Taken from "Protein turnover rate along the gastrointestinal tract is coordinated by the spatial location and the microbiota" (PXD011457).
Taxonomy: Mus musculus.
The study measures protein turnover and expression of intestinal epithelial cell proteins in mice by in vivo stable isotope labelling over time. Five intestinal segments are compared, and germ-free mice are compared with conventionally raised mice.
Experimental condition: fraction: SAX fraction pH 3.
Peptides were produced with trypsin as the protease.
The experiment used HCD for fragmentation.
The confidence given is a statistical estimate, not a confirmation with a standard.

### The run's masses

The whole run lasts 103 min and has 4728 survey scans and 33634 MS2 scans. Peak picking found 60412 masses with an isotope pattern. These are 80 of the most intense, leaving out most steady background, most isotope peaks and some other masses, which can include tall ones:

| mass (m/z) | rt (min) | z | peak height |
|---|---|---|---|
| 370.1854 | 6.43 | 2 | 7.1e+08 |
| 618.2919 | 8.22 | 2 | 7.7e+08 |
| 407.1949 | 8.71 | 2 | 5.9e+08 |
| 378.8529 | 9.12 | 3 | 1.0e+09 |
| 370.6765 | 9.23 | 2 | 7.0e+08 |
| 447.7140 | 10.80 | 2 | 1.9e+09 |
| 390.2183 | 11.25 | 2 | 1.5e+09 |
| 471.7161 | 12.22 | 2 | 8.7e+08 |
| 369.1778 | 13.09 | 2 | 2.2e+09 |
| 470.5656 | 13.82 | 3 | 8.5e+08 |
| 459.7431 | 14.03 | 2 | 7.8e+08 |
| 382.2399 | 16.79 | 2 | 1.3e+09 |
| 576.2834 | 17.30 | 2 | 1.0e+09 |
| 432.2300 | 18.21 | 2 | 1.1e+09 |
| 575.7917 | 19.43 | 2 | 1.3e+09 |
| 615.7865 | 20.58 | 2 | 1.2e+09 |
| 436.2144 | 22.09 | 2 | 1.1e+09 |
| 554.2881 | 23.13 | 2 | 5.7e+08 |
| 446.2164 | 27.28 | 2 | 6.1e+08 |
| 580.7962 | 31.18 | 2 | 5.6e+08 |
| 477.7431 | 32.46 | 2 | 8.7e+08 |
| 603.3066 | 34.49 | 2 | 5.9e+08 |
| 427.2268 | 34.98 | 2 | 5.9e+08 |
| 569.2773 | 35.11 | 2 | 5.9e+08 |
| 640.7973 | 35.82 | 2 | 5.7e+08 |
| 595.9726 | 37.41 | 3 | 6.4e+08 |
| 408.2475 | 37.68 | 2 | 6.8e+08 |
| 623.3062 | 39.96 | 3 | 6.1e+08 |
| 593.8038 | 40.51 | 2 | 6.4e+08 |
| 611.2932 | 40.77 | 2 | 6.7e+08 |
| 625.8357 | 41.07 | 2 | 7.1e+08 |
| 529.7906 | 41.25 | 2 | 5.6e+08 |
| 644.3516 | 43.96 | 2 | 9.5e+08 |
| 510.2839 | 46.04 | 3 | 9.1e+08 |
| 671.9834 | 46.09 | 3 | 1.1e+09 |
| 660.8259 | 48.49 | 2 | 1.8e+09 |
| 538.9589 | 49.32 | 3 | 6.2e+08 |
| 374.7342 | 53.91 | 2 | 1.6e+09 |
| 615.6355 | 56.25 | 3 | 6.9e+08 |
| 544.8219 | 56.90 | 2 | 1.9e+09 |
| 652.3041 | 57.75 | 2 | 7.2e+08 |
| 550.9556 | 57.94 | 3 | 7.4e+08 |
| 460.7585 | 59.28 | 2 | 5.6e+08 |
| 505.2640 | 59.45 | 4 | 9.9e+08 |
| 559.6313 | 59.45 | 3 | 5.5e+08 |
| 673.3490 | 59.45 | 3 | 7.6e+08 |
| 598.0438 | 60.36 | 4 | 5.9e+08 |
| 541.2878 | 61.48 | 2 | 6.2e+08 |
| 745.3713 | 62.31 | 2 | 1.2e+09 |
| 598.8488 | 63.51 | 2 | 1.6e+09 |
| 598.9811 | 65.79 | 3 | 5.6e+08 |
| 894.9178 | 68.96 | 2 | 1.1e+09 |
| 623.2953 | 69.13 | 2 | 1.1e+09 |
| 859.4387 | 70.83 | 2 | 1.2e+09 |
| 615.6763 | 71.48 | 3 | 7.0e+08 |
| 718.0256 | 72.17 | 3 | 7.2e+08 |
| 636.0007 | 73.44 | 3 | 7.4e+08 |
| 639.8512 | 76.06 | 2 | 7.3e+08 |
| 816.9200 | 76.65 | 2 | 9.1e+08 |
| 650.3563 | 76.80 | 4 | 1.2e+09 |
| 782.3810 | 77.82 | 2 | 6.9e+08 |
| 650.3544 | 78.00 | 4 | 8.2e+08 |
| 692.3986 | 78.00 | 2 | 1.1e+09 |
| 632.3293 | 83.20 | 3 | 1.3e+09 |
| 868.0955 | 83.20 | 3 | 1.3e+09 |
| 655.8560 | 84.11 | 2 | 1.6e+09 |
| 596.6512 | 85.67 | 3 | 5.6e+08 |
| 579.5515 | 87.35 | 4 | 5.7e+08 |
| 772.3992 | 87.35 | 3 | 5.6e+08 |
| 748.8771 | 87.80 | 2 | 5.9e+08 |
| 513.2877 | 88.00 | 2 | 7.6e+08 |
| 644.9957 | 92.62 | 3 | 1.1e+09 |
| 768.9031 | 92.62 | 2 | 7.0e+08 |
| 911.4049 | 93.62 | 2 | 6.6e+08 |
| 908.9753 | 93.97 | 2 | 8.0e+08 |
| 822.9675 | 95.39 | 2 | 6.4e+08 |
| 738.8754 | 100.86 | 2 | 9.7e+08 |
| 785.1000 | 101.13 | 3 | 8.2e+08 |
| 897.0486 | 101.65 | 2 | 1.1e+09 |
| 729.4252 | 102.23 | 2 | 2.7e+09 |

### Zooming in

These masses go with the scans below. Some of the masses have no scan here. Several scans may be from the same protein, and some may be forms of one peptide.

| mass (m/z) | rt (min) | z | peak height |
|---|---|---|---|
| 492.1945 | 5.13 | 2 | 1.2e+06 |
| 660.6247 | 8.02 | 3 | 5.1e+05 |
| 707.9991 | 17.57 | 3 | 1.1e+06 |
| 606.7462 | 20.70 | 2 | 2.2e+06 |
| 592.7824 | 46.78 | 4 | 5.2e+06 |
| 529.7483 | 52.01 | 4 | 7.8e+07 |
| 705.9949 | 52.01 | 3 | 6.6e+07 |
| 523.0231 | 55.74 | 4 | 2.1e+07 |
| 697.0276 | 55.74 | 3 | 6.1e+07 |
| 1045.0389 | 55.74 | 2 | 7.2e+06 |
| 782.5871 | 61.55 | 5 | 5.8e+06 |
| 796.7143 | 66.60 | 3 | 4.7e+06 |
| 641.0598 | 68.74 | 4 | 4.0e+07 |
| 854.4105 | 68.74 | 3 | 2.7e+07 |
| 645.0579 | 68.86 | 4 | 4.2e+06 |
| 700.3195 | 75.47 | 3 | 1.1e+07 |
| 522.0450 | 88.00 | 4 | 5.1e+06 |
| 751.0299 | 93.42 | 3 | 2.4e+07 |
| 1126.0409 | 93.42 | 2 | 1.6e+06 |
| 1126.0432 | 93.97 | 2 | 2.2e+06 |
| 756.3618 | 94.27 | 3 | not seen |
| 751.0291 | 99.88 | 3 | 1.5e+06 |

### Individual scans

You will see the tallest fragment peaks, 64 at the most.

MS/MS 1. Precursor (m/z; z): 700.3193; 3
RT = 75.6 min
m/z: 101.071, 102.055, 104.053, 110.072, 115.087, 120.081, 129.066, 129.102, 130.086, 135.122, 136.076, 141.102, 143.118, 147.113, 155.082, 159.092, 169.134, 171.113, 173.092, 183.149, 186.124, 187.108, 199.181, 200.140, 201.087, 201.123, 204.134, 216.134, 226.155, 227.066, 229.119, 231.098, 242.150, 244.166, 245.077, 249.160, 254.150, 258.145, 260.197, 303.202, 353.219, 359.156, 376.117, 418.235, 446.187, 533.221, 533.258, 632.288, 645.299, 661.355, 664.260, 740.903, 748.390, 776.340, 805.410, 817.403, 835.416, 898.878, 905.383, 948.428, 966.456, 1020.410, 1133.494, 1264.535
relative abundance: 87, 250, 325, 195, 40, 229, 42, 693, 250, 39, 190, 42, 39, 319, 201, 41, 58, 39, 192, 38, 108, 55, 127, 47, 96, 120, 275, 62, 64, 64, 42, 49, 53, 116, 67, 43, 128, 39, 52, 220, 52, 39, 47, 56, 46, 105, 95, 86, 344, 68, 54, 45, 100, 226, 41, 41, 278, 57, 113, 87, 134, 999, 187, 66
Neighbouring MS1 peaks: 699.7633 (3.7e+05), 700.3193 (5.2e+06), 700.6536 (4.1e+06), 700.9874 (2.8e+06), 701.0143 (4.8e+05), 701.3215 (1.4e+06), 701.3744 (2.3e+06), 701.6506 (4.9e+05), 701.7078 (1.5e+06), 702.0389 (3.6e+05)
Annotation: y1 +K = 147.113, y2 +G = 204.134, y3 +V = 303.202, y5 +DD = 533.258, y6 +K = 661.355, y7 +S = 748.390, y8 +S = 835.416, y9 +M = 966.456, b5 = 645.299, b6 +M = 776.340, b7 +E = 905.383, b8 +D = 1020.410, b9 +L = 1133.494, b10 +M = 1264.535, b15++ = 898.878, y1-H2O = 129.102, y1-NH3 = 130.086, y2-H2O = 186.124, y2-NH3 = 187.108, y8-H2O = 817.403, internal-DL-CO = 201.123, internal-SK = 216.134, internal-ED-H2O = 227.066, internal-DL = 229.119, internal-TE = 231.098, internal-ED = 245.077, internal-KDD = 359.156, internal-MED = 376.117, internal-SKDD = 446.187, immonium Q = 101.071, immonium E = 102.055, immonium M = 104.053, immonium F = 120.081
Match: (pyro)-QFRTEMEDLMSSKDDVGK
How sure: near certain

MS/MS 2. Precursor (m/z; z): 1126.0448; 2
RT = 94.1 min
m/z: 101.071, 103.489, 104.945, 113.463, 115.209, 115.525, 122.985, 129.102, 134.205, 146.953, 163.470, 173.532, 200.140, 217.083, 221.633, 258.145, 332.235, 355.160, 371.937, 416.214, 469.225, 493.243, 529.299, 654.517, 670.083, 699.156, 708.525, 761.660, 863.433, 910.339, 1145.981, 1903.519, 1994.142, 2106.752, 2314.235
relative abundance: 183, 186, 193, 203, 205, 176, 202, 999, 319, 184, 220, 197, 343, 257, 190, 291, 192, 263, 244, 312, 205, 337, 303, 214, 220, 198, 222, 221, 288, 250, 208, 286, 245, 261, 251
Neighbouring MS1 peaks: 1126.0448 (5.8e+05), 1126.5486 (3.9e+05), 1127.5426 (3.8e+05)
Annotation: y4 = 493.243, y8 = 863.433, b2 +AK = 200.140, b4 +TD = 416.214, b5 +L = 529.299, y1-H2O = 129.102, y2-NH3 = 258.145, immonium Q = 101.071
Match: AKTDLPTWSAAMDAGLESMQK
How sure: very likely

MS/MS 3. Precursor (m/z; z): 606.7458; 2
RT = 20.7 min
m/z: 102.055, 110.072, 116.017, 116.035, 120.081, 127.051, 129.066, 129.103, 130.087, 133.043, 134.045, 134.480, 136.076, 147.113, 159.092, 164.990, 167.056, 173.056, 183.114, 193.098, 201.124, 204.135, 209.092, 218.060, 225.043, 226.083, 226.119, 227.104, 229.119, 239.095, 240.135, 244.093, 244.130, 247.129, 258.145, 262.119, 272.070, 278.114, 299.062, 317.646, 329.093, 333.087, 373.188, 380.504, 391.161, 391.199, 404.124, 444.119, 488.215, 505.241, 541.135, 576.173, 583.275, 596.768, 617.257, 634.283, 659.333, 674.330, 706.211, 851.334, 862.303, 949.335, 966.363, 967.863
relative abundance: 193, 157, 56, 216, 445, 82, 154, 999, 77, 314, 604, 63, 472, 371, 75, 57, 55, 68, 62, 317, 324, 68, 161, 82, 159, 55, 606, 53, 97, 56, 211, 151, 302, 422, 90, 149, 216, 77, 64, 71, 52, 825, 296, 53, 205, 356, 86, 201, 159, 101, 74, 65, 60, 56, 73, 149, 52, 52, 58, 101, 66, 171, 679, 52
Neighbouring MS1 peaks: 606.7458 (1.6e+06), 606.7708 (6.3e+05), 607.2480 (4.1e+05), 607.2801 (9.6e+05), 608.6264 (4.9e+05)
Annotation: y1 +D = 134.045, y2 +L = 247.129, b2 +DK = 244.130, b3 +F = 391.199, b4 +N = 505.241, b5 +E = 634.283, b5++ = 317.646, b7 +C(cam)G = 851.334, b8 +D = 966.363, y1-H2O = 116.035, y2-H2O = 229.119, b2-H2O = 226.119, b2-NH3 = 227.104, b3-H2O = 373.188, b4-NH3 = 488.215, b5-NH3 = 617.257, b8-NH3 = 949.335, internal-C(cam)GD = 333.087, internal-FNE = 391.161, internal-NEC(cam) = 404.124, immonium E = 102.055, immonium F = 120.081, immonium C(cam) = 133.043
Match: DKFNEC(cam)GDLD
How sure: near certain

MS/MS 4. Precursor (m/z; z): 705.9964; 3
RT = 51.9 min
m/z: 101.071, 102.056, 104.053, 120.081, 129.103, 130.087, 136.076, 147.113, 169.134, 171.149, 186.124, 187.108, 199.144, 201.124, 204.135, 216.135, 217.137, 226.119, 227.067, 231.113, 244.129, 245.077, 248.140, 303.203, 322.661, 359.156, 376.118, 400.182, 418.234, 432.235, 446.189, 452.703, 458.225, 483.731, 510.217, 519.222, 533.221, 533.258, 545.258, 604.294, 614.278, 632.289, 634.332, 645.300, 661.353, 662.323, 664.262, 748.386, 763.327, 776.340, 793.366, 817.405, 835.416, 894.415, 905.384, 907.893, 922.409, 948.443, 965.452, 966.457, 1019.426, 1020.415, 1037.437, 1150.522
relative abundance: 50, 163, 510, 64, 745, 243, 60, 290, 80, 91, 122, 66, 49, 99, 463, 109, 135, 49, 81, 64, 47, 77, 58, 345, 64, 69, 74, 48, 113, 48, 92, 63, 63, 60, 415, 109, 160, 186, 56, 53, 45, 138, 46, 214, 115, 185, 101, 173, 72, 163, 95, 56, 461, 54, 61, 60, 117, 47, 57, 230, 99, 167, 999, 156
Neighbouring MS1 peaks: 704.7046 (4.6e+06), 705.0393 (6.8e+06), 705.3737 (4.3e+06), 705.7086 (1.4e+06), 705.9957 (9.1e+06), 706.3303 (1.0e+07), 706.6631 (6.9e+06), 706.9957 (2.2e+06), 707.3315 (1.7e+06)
Against scan 1, the neutral mass is about 17.03 Da heavier. Shared peaks include scan 1's y1, y2, y3, y5, y6, y7, y8 and y9. Moved by the same mass: scan 1's b5 to 662.323, b6 to 793.366, b7 to 922.409, b8 to 1037.437, b9 to 1150.522.
Annotation: y1 +K = 147.113, y2 +G = 204.135, y3 +V = 303.203, y4 +D = 418.234, y5 +D = 533.258, y6 +K = 661.353, y7 +S = 748.386, y8 +S = 835.416, y9 +M = 966.457, y9++ = 483.731, b3 +QFR = 432.235, b5 +TE = 662.323, b6 +M = 793.366, b7 +E = 922.409, b8 +D = 1037.437, b8++ = 519.222, b9 +L = 1150.522, y1-H2O = 129.103, y1-NH3 = 130.087, y2-H2O = 186.124, y2-NH3 = 187.108, y8-H2O = 817.405, y9-H2O = 948.443, b5-NH3 = 645.300, b5-H2O++ = 322.661, b6-NH3 = 776.340, b7-NH3 = 905.384, b7-H2O++ = 452.703, b8-H2O = 1019.426, b8-NH3 = 1020.415, b8-H2O++ = 510.217, a1 = 101.071, a2 = 248.140, a5 = 634.332, a7 = 894.415, internal-SK = 216.135, internal-ED-H2O = 227.067, internal-KD = 244.129, internal-ED = 245.077, internal-KDD = 359.156, internal-MED = 376.118, internal-SKDD = 446.189, internal-KDDV = 458.225, immonium E = 102.056, immonium M = 104.053, immonium F = 120.081
Match: QFRTEMEDLMSSKDDVGK
How sure: near certain

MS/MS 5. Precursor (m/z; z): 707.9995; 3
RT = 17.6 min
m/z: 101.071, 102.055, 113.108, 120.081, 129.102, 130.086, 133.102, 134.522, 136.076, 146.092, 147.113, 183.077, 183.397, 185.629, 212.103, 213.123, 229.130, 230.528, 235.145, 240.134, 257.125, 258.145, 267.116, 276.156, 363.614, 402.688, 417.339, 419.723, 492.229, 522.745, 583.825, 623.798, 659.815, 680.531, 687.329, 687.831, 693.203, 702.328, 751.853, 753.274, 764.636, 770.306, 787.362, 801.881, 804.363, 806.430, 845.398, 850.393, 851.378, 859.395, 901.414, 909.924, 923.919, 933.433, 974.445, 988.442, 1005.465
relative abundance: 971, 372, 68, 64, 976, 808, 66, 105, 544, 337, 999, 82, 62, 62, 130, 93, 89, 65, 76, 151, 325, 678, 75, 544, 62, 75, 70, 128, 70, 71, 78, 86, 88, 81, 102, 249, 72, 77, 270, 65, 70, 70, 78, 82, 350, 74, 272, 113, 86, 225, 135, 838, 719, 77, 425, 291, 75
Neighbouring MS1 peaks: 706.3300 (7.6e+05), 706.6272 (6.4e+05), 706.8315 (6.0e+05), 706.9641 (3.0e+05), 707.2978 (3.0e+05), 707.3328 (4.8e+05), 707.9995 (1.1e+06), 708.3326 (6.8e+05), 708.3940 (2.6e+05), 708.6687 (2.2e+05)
Annotation: y1 +K = 147.113, y2 +E = 276.156, y4 +SE = 492.229, y11++ = 659.815, y15++ = 933.433, b2 +(cam)-AQ = 257.125, b6 = 804.363, b6++ = 402.688, b11++ = 687.329, b12++ +E = 751.853, b14++ +QS = 859.395, b15++ +E = 923.919, b16++ +E = 988.442, y1-H2O = 129.102, y1-NH3 = 130.086, y2-H2O = 258.145, b14-H2O++ = 850.393, a1 = 101.071, a2 = 229.130, p-NH3+++ = 702.328, immonium E = 102.055, immonium F = 120.081
Match: (cam)-AQFERDLQGRDEQSEEK
How sure: likely

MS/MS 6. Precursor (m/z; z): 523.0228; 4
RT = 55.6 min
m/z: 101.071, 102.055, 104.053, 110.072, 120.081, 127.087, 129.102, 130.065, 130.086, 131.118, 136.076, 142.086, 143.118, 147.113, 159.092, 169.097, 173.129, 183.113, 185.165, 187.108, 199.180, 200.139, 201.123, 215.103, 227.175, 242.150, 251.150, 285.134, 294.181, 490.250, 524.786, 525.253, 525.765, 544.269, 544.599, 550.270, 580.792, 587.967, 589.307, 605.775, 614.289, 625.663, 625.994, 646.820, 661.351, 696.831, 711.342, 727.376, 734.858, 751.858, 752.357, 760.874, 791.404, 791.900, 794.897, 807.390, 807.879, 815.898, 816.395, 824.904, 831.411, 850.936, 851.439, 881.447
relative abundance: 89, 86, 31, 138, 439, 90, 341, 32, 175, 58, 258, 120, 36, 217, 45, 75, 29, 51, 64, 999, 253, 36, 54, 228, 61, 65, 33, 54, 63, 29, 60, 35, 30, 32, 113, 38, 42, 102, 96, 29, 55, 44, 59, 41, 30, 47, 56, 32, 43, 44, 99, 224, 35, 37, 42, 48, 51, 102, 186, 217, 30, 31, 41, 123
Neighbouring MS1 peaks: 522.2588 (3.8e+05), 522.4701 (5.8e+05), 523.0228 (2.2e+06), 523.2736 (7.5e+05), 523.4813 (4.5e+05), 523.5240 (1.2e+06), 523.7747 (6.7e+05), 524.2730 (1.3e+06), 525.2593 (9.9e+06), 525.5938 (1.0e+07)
Annotation: y1 +K = 147.113, y2 +F = 294.181, y8++ = 524.786, y9++ +E = 589.307, y10++ +D = 646.820, y11++ +E = 711.342, y12++ +V = 760.874, y13++ +Q = 824.904, y13+++ = 550.270, y14++ +L = 881.447, y14+++ = 587.967, y15+++ +L = 625.663, b2 +DV = 215.103, y1-H2O = 129.102, y1-NH3 = 130.086, y9-NH3++ = 580.792, y12-NH3++ = 752.357, y13-H2O++ = 815.898, y13-NH3++ = 816.395, a2 = 187.108, internal-LL-CO = 199.180, internal-LL = 227.175, internal-LQ = 242.150, immonium Q = 101.071, immonium E = 102.055, immonium F = 120.081, y15+++ isotope = 625.994
Match: DVLLQVEDERRNAEQFK
How sure: near certain

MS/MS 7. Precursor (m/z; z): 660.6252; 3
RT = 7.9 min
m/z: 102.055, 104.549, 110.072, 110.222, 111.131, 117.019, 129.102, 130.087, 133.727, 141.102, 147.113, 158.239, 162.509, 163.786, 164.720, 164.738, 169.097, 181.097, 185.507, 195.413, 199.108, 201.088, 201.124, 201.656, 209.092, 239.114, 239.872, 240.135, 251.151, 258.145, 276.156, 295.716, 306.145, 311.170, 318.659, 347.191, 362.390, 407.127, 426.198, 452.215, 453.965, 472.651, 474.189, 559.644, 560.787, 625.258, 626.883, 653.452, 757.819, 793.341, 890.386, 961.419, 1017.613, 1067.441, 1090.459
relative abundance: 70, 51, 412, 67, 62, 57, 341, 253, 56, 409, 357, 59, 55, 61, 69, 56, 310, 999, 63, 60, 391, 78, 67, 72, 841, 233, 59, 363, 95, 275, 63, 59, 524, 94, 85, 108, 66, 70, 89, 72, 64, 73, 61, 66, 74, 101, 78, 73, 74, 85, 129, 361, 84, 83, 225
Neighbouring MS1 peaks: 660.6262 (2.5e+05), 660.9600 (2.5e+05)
Annotation: none
Match: no peptide assigned

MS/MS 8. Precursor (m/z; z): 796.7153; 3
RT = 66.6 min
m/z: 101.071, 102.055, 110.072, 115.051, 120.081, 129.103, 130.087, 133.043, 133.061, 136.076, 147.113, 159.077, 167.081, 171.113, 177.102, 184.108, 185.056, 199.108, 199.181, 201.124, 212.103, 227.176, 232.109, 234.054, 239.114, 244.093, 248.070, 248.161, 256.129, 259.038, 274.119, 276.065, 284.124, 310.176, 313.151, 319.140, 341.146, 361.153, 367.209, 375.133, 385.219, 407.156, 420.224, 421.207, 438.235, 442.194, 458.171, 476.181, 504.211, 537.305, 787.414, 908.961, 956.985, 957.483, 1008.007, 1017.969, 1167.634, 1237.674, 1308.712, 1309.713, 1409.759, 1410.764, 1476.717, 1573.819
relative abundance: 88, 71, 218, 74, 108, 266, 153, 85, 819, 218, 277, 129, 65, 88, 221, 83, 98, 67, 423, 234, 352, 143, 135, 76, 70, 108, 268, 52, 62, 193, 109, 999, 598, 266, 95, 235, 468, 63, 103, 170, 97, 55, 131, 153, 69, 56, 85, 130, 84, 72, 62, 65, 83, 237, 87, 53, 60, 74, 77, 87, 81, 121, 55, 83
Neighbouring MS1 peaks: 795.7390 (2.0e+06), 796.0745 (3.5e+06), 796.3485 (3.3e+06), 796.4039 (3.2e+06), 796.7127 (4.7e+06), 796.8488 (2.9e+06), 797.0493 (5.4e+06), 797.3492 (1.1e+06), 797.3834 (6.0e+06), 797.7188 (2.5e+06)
Annotation: y1 +K = 147.113, y2 +Y = 310.176, y3 +Q = 438.235, y4 +V = 537.305, y10 = 1237.674, y11 +A = 1308.712, y12 +T = 1409.759, y16++ = 956.985, b2 +DC(cam) = 276.065, b3 +V = 375.133, b4 +T = 476.181, y1-H2O = 129.103, y1-NH3 = 130.087, y3-H2O = 420.224, y3-NH3 = 421.207, b4-H2O = 458.171, a2 = 248.070, internal-TPN = 313.151, internal-PNE = 341.146, internal-C(cam)VT = 361.153, internal-NEY = 407.156, internal-TPNE = 442.194, internal-PNEY = 504.211, immonium Q = 101.071, immonium E = 102.055, immonium C(cam) = 133.043, immonium Y = 136.076, y11 isotope = 1309.713, y12 isotope = 1410.764
Match: DC(cam)VTPNEYTAAC(cam)SRLLVQYK
How sure: near certain

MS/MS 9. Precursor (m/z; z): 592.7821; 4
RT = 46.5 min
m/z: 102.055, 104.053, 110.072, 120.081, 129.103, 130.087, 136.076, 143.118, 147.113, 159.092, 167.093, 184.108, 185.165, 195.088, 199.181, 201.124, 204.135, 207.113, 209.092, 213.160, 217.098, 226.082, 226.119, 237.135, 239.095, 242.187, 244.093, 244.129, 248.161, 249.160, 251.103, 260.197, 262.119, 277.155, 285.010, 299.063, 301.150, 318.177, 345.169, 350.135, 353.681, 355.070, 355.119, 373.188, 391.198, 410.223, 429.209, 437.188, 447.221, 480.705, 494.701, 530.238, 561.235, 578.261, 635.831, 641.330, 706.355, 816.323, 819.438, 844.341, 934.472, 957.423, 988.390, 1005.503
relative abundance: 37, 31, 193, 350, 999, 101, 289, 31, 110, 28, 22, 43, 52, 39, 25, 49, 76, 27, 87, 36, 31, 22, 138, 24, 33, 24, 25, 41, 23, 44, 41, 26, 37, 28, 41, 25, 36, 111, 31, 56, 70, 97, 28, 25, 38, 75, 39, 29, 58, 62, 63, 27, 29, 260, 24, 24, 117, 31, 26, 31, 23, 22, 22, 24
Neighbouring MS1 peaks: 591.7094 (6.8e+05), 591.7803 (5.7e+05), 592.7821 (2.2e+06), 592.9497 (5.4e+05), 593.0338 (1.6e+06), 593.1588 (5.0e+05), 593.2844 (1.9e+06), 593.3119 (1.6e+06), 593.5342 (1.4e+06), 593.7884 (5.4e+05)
Annotation: y1 +K = 147.113, y2 +G = 204.135, y3 +N = 318.177, y4 +E = 447.221, y5 +M = 578.261, y6 +K = 706.355, y6++ = 353.681, y7 +I = 819.438, y7++ = 410.223, y8 +D = 934.472, y9 +A = 1005.503, y11++ +LY = 641.330, b2 +DK = 244.129, b3 +F = 391.198, b8 = 988.390, b8++ = 494.701, y1-H2O = 129.103, y1-NH3 = 130.087, y3-NH3 = 301.150, y4-H2O = 429.209, y5-NH3 = 561.235, y6-NH3++ = 345.169, b2-H2O = 226.119, b3-H2O = 373.188, internal-GH-CO = 167.093, internal-VL-CO = 185.165, internal-GH = 195.088, internal-VL = 213.160, internal-NE-H2O = 226.082, internal-HV = 237.135, internal-IK = 242.187, internal-NE = 244.093, internal-LY-CO = 249.160, internal-FN = 262.119, internal-LY = 277.155, internal-YAD = 350.135, internal-C(cam)GH = 355.119, immonium E = 102.055, immonium M = 104.053, immonium H = 110.072, immonium F = 120.081, immonium Y = 136.076
Match: DKFNEC(cam)GHVLYADIKMENGK
How sure: near certain

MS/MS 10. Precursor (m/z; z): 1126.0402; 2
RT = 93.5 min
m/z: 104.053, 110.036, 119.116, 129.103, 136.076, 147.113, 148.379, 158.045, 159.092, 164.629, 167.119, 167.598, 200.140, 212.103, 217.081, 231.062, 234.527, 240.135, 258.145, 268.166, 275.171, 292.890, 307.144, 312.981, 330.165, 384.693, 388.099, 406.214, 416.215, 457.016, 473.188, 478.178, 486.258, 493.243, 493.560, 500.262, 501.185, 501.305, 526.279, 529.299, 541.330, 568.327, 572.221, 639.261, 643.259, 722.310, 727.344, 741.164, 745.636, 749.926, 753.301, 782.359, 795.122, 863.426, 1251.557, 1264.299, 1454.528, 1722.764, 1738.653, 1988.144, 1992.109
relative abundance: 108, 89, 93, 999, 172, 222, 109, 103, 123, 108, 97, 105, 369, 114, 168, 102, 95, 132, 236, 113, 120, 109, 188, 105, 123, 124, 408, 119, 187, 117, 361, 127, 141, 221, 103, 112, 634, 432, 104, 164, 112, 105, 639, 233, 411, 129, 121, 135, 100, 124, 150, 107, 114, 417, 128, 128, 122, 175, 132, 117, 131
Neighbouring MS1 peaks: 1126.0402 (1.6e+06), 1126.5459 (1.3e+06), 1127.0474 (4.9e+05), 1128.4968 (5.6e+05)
The same precursor as scan 2. The peaks in common include scan 2's b2, b4, b5, y4 and y8.
Annotation: y1 +K = 147.113, y2 +Q = 275.171, y3 +M = 406.214, y4 +S = 493.243, y8 = 863.426, y12 = 1251.557, y16 = 1722.764, b2 +AK = 200.140, b4 +TD = 416.215, b5 +L = 529.299, y1-H2O = 129.103, y2-NH3 = 258.145, a5 = 501.305, internal-TDL = 330.165, immonium M = 104.053, immonium W = 159.092
Match: AKTDLPTWSAAMDAGLESMQK
How sure: very likely

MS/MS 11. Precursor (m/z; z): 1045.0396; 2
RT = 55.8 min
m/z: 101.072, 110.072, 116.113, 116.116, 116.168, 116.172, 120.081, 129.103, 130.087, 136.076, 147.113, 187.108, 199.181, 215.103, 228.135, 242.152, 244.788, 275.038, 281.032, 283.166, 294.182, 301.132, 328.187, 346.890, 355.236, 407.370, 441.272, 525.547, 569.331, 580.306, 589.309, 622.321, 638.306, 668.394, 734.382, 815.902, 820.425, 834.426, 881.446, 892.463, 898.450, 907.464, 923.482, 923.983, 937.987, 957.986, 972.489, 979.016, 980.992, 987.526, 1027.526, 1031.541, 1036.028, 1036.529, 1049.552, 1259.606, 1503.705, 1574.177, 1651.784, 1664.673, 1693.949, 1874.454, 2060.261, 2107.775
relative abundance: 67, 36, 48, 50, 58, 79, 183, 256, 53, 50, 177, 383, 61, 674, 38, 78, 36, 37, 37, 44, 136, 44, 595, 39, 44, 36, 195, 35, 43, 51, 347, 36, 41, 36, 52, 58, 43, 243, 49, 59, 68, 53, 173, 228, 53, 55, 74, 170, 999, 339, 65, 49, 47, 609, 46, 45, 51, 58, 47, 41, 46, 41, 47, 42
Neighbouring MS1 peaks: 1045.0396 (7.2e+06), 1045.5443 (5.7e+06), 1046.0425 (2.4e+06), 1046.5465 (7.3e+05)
The same neutral mass as scan 6, at another charge and at about the same time. Shared peaks include scan 6's b2, y1, y2, y9++ and y14++.
Annotation: y1 +K = 147.113, y2 +F = 294.182, y5 +AEQ = 622.321, y7 +RN = 892.463, y9++ +ER = 589.309, y14++ = 881.446, y15++ +L = 937.987, y16++ +V = 987.526, b2 +DV = 215.103, b3 +L = 328.187, b4 +L = 441.272, b5 +Q = 569.331, b6 +V = 668.394, b12++ = 734.382, b14++ +AE = 834.426, b15++ +Q = 898.450, y1-H2O = 129.103, y1-NH3 = 130.087, y8-NH3 = 1031.541, y9-H2O++ = 580.306, y10-NH3++ = 638.306, y13-H2O++ = 815.902, y16-NH3++ = 979.016, a2 = 187.108, p-H2O++ = 1036.028, p-NH3++ = 1036.529, internal-QV = 228.135, internal-LQ = 242.152, internal-LLQ = 355.236, immonium Q = 101.072, immonium F = 120.081
Match: DVLLQVEDERRNAEQFK
How sure: near certain

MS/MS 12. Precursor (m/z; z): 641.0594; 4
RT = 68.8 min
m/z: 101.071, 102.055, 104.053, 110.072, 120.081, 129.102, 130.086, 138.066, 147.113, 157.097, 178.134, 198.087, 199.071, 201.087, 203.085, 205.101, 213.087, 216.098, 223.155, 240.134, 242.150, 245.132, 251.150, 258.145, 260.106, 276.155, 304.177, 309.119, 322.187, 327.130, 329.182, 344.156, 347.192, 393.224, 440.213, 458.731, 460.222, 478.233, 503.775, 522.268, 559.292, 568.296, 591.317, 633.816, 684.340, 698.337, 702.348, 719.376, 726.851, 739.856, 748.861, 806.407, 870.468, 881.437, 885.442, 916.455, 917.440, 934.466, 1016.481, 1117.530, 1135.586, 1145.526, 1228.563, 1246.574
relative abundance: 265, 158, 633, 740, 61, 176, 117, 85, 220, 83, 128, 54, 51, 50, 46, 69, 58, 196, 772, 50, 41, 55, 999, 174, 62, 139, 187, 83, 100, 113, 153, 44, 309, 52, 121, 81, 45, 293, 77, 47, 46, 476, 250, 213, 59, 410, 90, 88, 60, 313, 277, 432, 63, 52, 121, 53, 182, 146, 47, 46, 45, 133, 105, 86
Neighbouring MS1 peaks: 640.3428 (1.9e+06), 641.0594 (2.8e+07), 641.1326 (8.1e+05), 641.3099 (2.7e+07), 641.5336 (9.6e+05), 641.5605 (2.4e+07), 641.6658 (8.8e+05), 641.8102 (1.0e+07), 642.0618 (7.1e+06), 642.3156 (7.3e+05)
Annotation: y1 +K = 147.113, y2 +E = 276.155, y3 +A = 347.192, y4 +M = 478.233, y5 +L = 591.317, y6 +Q = 719.376, y7 +S = 806.407, y8 +Q = 934.466, b2 +HL = 251.150, b3 +A = 322.187, b4 +A = 393.224, b5 +E = 522.268, b9++ = 503.775, b10 +E = 1135.586, b10++ = 568.296, b11++ +M = 633.816, b12++ +E = 698.337, b13++ +T = 748.861, y1-H2O = 129.102, y1-NH3 = 130.086, y2-H2O = 258.145, y3-H2O = 329.182, y4-H2O = 460.222, y6-NH3 = 702.348, y8-H2O = 916.455, y8-NH3 = 917.440, y8-H2O++ = 458.731, b3-H2O = 304.177, b10-H2O++ = 559.292, b13-H2O++ = 739.856, a2 = 223.155, internal-QS-H2O = 198.087, internal-AE = 201.087, internal-MA = 203.085, internal-QS = 216.098, internal-QL = 242.150, internal-LM = 245.132, internal-MQ = 260.106, internal-QSQ = 344.156, immonium Q = 101.071, immonium E = 102.055, immonium M = 104.053, immonium H = 110.072
Match: HLAAENRLTEMETMQSQLMAEK
How sure: near certain

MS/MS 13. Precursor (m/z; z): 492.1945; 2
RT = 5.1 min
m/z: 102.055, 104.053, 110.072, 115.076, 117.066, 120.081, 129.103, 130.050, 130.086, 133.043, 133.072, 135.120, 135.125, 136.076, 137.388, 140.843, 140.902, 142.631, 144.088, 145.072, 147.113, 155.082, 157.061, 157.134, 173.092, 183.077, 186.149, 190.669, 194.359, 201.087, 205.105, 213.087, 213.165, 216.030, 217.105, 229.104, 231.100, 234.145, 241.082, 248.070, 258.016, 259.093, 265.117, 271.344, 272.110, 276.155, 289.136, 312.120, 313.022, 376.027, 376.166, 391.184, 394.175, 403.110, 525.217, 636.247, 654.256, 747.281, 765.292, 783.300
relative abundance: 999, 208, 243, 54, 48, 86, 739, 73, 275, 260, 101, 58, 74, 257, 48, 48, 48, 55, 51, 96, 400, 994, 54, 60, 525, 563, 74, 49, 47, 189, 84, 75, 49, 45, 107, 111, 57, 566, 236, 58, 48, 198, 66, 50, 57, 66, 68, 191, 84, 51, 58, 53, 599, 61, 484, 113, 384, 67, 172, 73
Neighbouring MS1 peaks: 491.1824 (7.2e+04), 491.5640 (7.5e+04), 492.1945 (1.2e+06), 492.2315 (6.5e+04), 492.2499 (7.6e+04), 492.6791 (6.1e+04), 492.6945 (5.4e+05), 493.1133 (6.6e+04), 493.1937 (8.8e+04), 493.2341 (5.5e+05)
Annotation: y1 +K = 147.113, y2 +S = 234.145, y3 +C(cam) = 394.175, y4 +M = 525.217, y5 +E = 654.256, y6 +E = 783.300, b2 +EA = 201.087, y1-H2O = 129.103, y1-NH3 = 130.086, y3-H2O = 376.166, y5-H2O = 636.247, y6-H2O = 765.292, b2-H2O = 183.077, b3-H2O = 312.120, a1 = 102.055, a2 = 173.092, internal-EE-CO = 231.100, internal-EE-H2O = 241.082, internal-C(cam)S = 248.070, internal-EE = 259.093, immonium M = 104.053, immonium C(cam) = 133.043
Match: EAEEMC(cam)SK
How sure: near certain

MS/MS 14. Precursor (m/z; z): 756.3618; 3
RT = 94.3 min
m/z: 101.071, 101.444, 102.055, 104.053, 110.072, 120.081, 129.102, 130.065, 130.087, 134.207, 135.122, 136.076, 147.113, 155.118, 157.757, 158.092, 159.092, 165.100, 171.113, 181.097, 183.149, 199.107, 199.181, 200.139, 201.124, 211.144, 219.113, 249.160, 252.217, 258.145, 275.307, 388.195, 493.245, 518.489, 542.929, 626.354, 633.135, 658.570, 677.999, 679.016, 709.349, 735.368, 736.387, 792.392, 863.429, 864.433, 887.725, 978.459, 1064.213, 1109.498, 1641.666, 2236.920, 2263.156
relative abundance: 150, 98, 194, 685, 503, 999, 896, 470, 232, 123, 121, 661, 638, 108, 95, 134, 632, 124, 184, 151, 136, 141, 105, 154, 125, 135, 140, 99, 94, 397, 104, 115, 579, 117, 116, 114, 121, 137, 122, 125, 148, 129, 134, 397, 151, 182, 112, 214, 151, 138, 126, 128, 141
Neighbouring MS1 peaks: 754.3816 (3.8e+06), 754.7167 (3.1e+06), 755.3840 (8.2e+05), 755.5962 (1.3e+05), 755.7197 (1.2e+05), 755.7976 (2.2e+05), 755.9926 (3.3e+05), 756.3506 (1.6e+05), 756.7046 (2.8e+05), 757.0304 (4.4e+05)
Against scan 2, the neutral mass is about 15.99 Da heavier. The peaks in common include scan 2's b2, y4 and y8.
Annotation: y1 +K = 147.113, y4 +SMQ = 493.245, y6 +LE = 735.368, y7 +G = 792.392, y8 +A = 863.429, y9 +D = 978.459, b2 +AK = 200.139, b6 = 626.354, y1-H2O = 129.102, y1-NH3 = 130.087, y2-NH3 = 258.145, immonium Q = 101.071, immonium E = 102.055, immonium M = 104.053, immonium W = 159.092
Match: AKTDLPTWSAAM(ox)DAGLESMQK
How sure: likely
Runners-up: AKTDLPTW(ox)SAAMDAGLESMQK [long shot]
Too few site-determining ions to place the modification firmly.

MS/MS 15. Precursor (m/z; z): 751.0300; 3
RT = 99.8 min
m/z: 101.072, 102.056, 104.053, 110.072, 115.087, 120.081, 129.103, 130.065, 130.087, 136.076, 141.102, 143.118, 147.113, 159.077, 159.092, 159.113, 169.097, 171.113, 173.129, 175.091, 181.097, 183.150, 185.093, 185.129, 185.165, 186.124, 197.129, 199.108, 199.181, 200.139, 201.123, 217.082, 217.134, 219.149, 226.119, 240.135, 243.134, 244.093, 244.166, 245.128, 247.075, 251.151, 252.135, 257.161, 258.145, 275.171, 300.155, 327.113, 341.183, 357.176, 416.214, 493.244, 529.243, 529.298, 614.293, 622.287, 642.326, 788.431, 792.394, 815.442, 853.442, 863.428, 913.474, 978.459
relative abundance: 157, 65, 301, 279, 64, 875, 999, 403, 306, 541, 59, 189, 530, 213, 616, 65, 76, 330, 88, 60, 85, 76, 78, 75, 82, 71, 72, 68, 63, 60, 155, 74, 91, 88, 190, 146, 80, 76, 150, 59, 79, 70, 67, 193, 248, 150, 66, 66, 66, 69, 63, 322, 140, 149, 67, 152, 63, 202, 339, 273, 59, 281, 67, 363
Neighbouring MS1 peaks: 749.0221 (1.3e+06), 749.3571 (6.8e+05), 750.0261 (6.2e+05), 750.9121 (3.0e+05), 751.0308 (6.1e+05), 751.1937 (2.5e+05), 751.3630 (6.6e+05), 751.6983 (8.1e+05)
Same neutral mass as scan 10, at another charge, but 6 min later. The peaks in common include that scan's b2, b4, b5, y1, y2, y4 and y8.
Annotation: y1 +K = 147.113, y2 +Q = 275.171, y4 +SM = 493.244, y5 +E = 622.287, y7 +GL = 792.394, y8 +A = 863.428, y9 +D = 978.459, b2 +AK = 200.139, b4 +TD = 416.214, b5 +L = 529.298, b8 +PTW = 913.474, y1-H2O = 129.103, y1-NH3 = 130.087, y2-H2O = 257.161, y2-NH3 = 258.145, internal-DAG = 244.093, internal-GLE = 300.155, internal-DAGL = 357.176, internal-PTWSAA = 614.293, immonium Q = 101.072, immonium E = 102.056, immonium M = 104.053, immonium W = 159.092
Match: AKTDLPTWSAAMDAGLESMQK
How sure: near certain

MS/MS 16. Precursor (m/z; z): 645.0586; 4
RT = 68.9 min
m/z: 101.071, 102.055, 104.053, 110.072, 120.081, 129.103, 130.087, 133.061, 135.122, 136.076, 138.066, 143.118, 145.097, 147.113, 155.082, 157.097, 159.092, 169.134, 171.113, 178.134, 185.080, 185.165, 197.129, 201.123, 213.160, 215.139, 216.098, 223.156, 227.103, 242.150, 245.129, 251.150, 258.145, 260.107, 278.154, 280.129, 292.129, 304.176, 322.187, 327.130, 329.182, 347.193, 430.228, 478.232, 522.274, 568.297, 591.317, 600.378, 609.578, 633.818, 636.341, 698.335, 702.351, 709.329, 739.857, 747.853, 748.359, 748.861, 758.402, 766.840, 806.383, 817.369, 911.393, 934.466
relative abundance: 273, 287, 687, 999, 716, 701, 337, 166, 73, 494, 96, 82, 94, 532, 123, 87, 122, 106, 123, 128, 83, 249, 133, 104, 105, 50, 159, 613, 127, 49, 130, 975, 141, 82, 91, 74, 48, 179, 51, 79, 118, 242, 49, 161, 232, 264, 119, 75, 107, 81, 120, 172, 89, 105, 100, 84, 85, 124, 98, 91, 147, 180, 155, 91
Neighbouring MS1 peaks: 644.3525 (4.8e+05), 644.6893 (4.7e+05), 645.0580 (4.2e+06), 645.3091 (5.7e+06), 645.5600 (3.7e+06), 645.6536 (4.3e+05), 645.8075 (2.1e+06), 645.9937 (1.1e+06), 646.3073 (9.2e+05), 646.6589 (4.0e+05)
Against scan 12, this peptide measures about 16.00 Da heavier. Shared peaks include scan 12's b11++, b12++, b13++, y1, y3, y4, y5 and y8.
Annotation: y1 +K = 147.113, y3 +AE = 347.193, y4 +M = 478.232, y5 +L = 591.317, y8 +QSQ = 934.466, b2 +HL = 251.150, b3 +A = 322.187, b10++ = 568.297, b11++ +M = 633.818, b12++ +E = 698.335, b13++ +T = 748.861, y1-H2O = 129.103, y1-NH3 = 130.087, y2-H2O = 258.145, y3-H2O = 329.182, y6-NH3 = 702.351, b3-H2O = 304.176, b13-H2O++ = 739.857, a2 = 223.156, internal-LT-H2O = 197.129, internal-LT = 215.139, internal-QS = 216.098, internal-QL = 242.150, internal-LM = 245.129, immonium Q = 101.071, immonium E = 102.055, immonium M = 104.053, immonium H = 110.072
Match: HLAAENRLTEMETM(ox)QSQLMAEK
How sure: near certain

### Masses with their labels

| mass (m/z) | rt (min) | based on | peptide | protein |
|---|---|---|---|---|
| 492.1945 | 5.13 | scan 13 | EAEEMC(cam)SK | Naa15 |
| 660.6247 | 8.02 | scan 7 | unassigned | - |
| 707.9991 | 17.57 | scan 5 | (cam)-AQFERDLQGRDEQSEEK (uncertain) | Myh9, if the peptide is right |
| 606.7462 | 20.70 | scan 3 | DKFNEC(cam)GDLD | a variant or close relative of Hnrnpm |
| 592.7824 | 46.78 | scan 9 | DKFNEC(cam)GHVLYADIKMENGK | Hnrnpm |
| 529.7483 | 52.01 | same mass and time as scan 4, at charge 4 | QFRTEMEDLMSSKDDVGK | Myh9 |
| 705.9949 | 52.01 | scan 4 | QFRTEMEDLMSSKDDVGK | Myh9 |
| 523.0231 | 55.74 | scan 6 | DVLLQVEDERRNAEQFK | Myh9 |
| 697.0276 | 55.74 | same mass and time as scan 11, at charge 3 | DVLLQVEDERRNAEQFK | Myh9 |
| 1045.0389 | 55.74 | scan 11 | DVLLQVEDERRNAEQFK | Myh9 |
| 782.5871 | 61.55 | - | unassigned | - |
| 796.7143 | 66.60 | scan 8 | DC(cam)VTPNEYTAAC(cam)SRLLVQYK | Vps28 |
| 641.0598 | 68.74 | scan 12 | HLAAENRLTEMETMQSQLMAEK | Myh9 |
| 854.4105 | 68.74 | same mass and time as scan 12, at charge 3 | HLAAENRLTEMETMQSQLMAEK | Myh9 |
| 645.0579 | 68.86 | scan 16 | HLAAENRLTEMETM(ox)QSQLMAEK | Myh9 |
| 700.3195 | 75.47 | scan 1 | (pyro)-QFRTEMEDLMSSKDDVGK | Myh9 |
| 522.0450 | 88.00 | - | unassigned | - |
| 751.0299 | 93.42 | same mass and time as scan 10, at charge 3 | AKTDLPTWSAAMDAGLESMQK | Tkfc |
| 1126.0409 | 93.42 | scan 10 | AKTDLPTWSAAMDAGLESMQK | Tkfc |
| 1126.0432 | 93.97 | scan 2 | AKTDLPTWSAAMDAGLESMQK | Tkfc |
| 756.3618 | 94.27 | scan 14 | AKTDLPTWSAAM(ox)DAGLESMQK (site uncertain) | Tkfc |
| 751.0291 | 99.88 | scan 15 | AKTDLPTWSAAMDAGLESMQK | Tkfc |

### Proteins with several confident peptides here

- Scans 1, 4, 6, 11, 12 and 16: 3 peptides of Myosin-9 (Myh9, Q8VDD5). These scans cover residues 861-882, 1501-1518 and 1846-1862 of its 1960 residues. Scan 5 may belong here too.
- Scans 3 and 9: 2 peptides of Heterogeneous nuclear ribonucleoprotein M (Hnrnpm, Q9D0E1) or of its close relatives.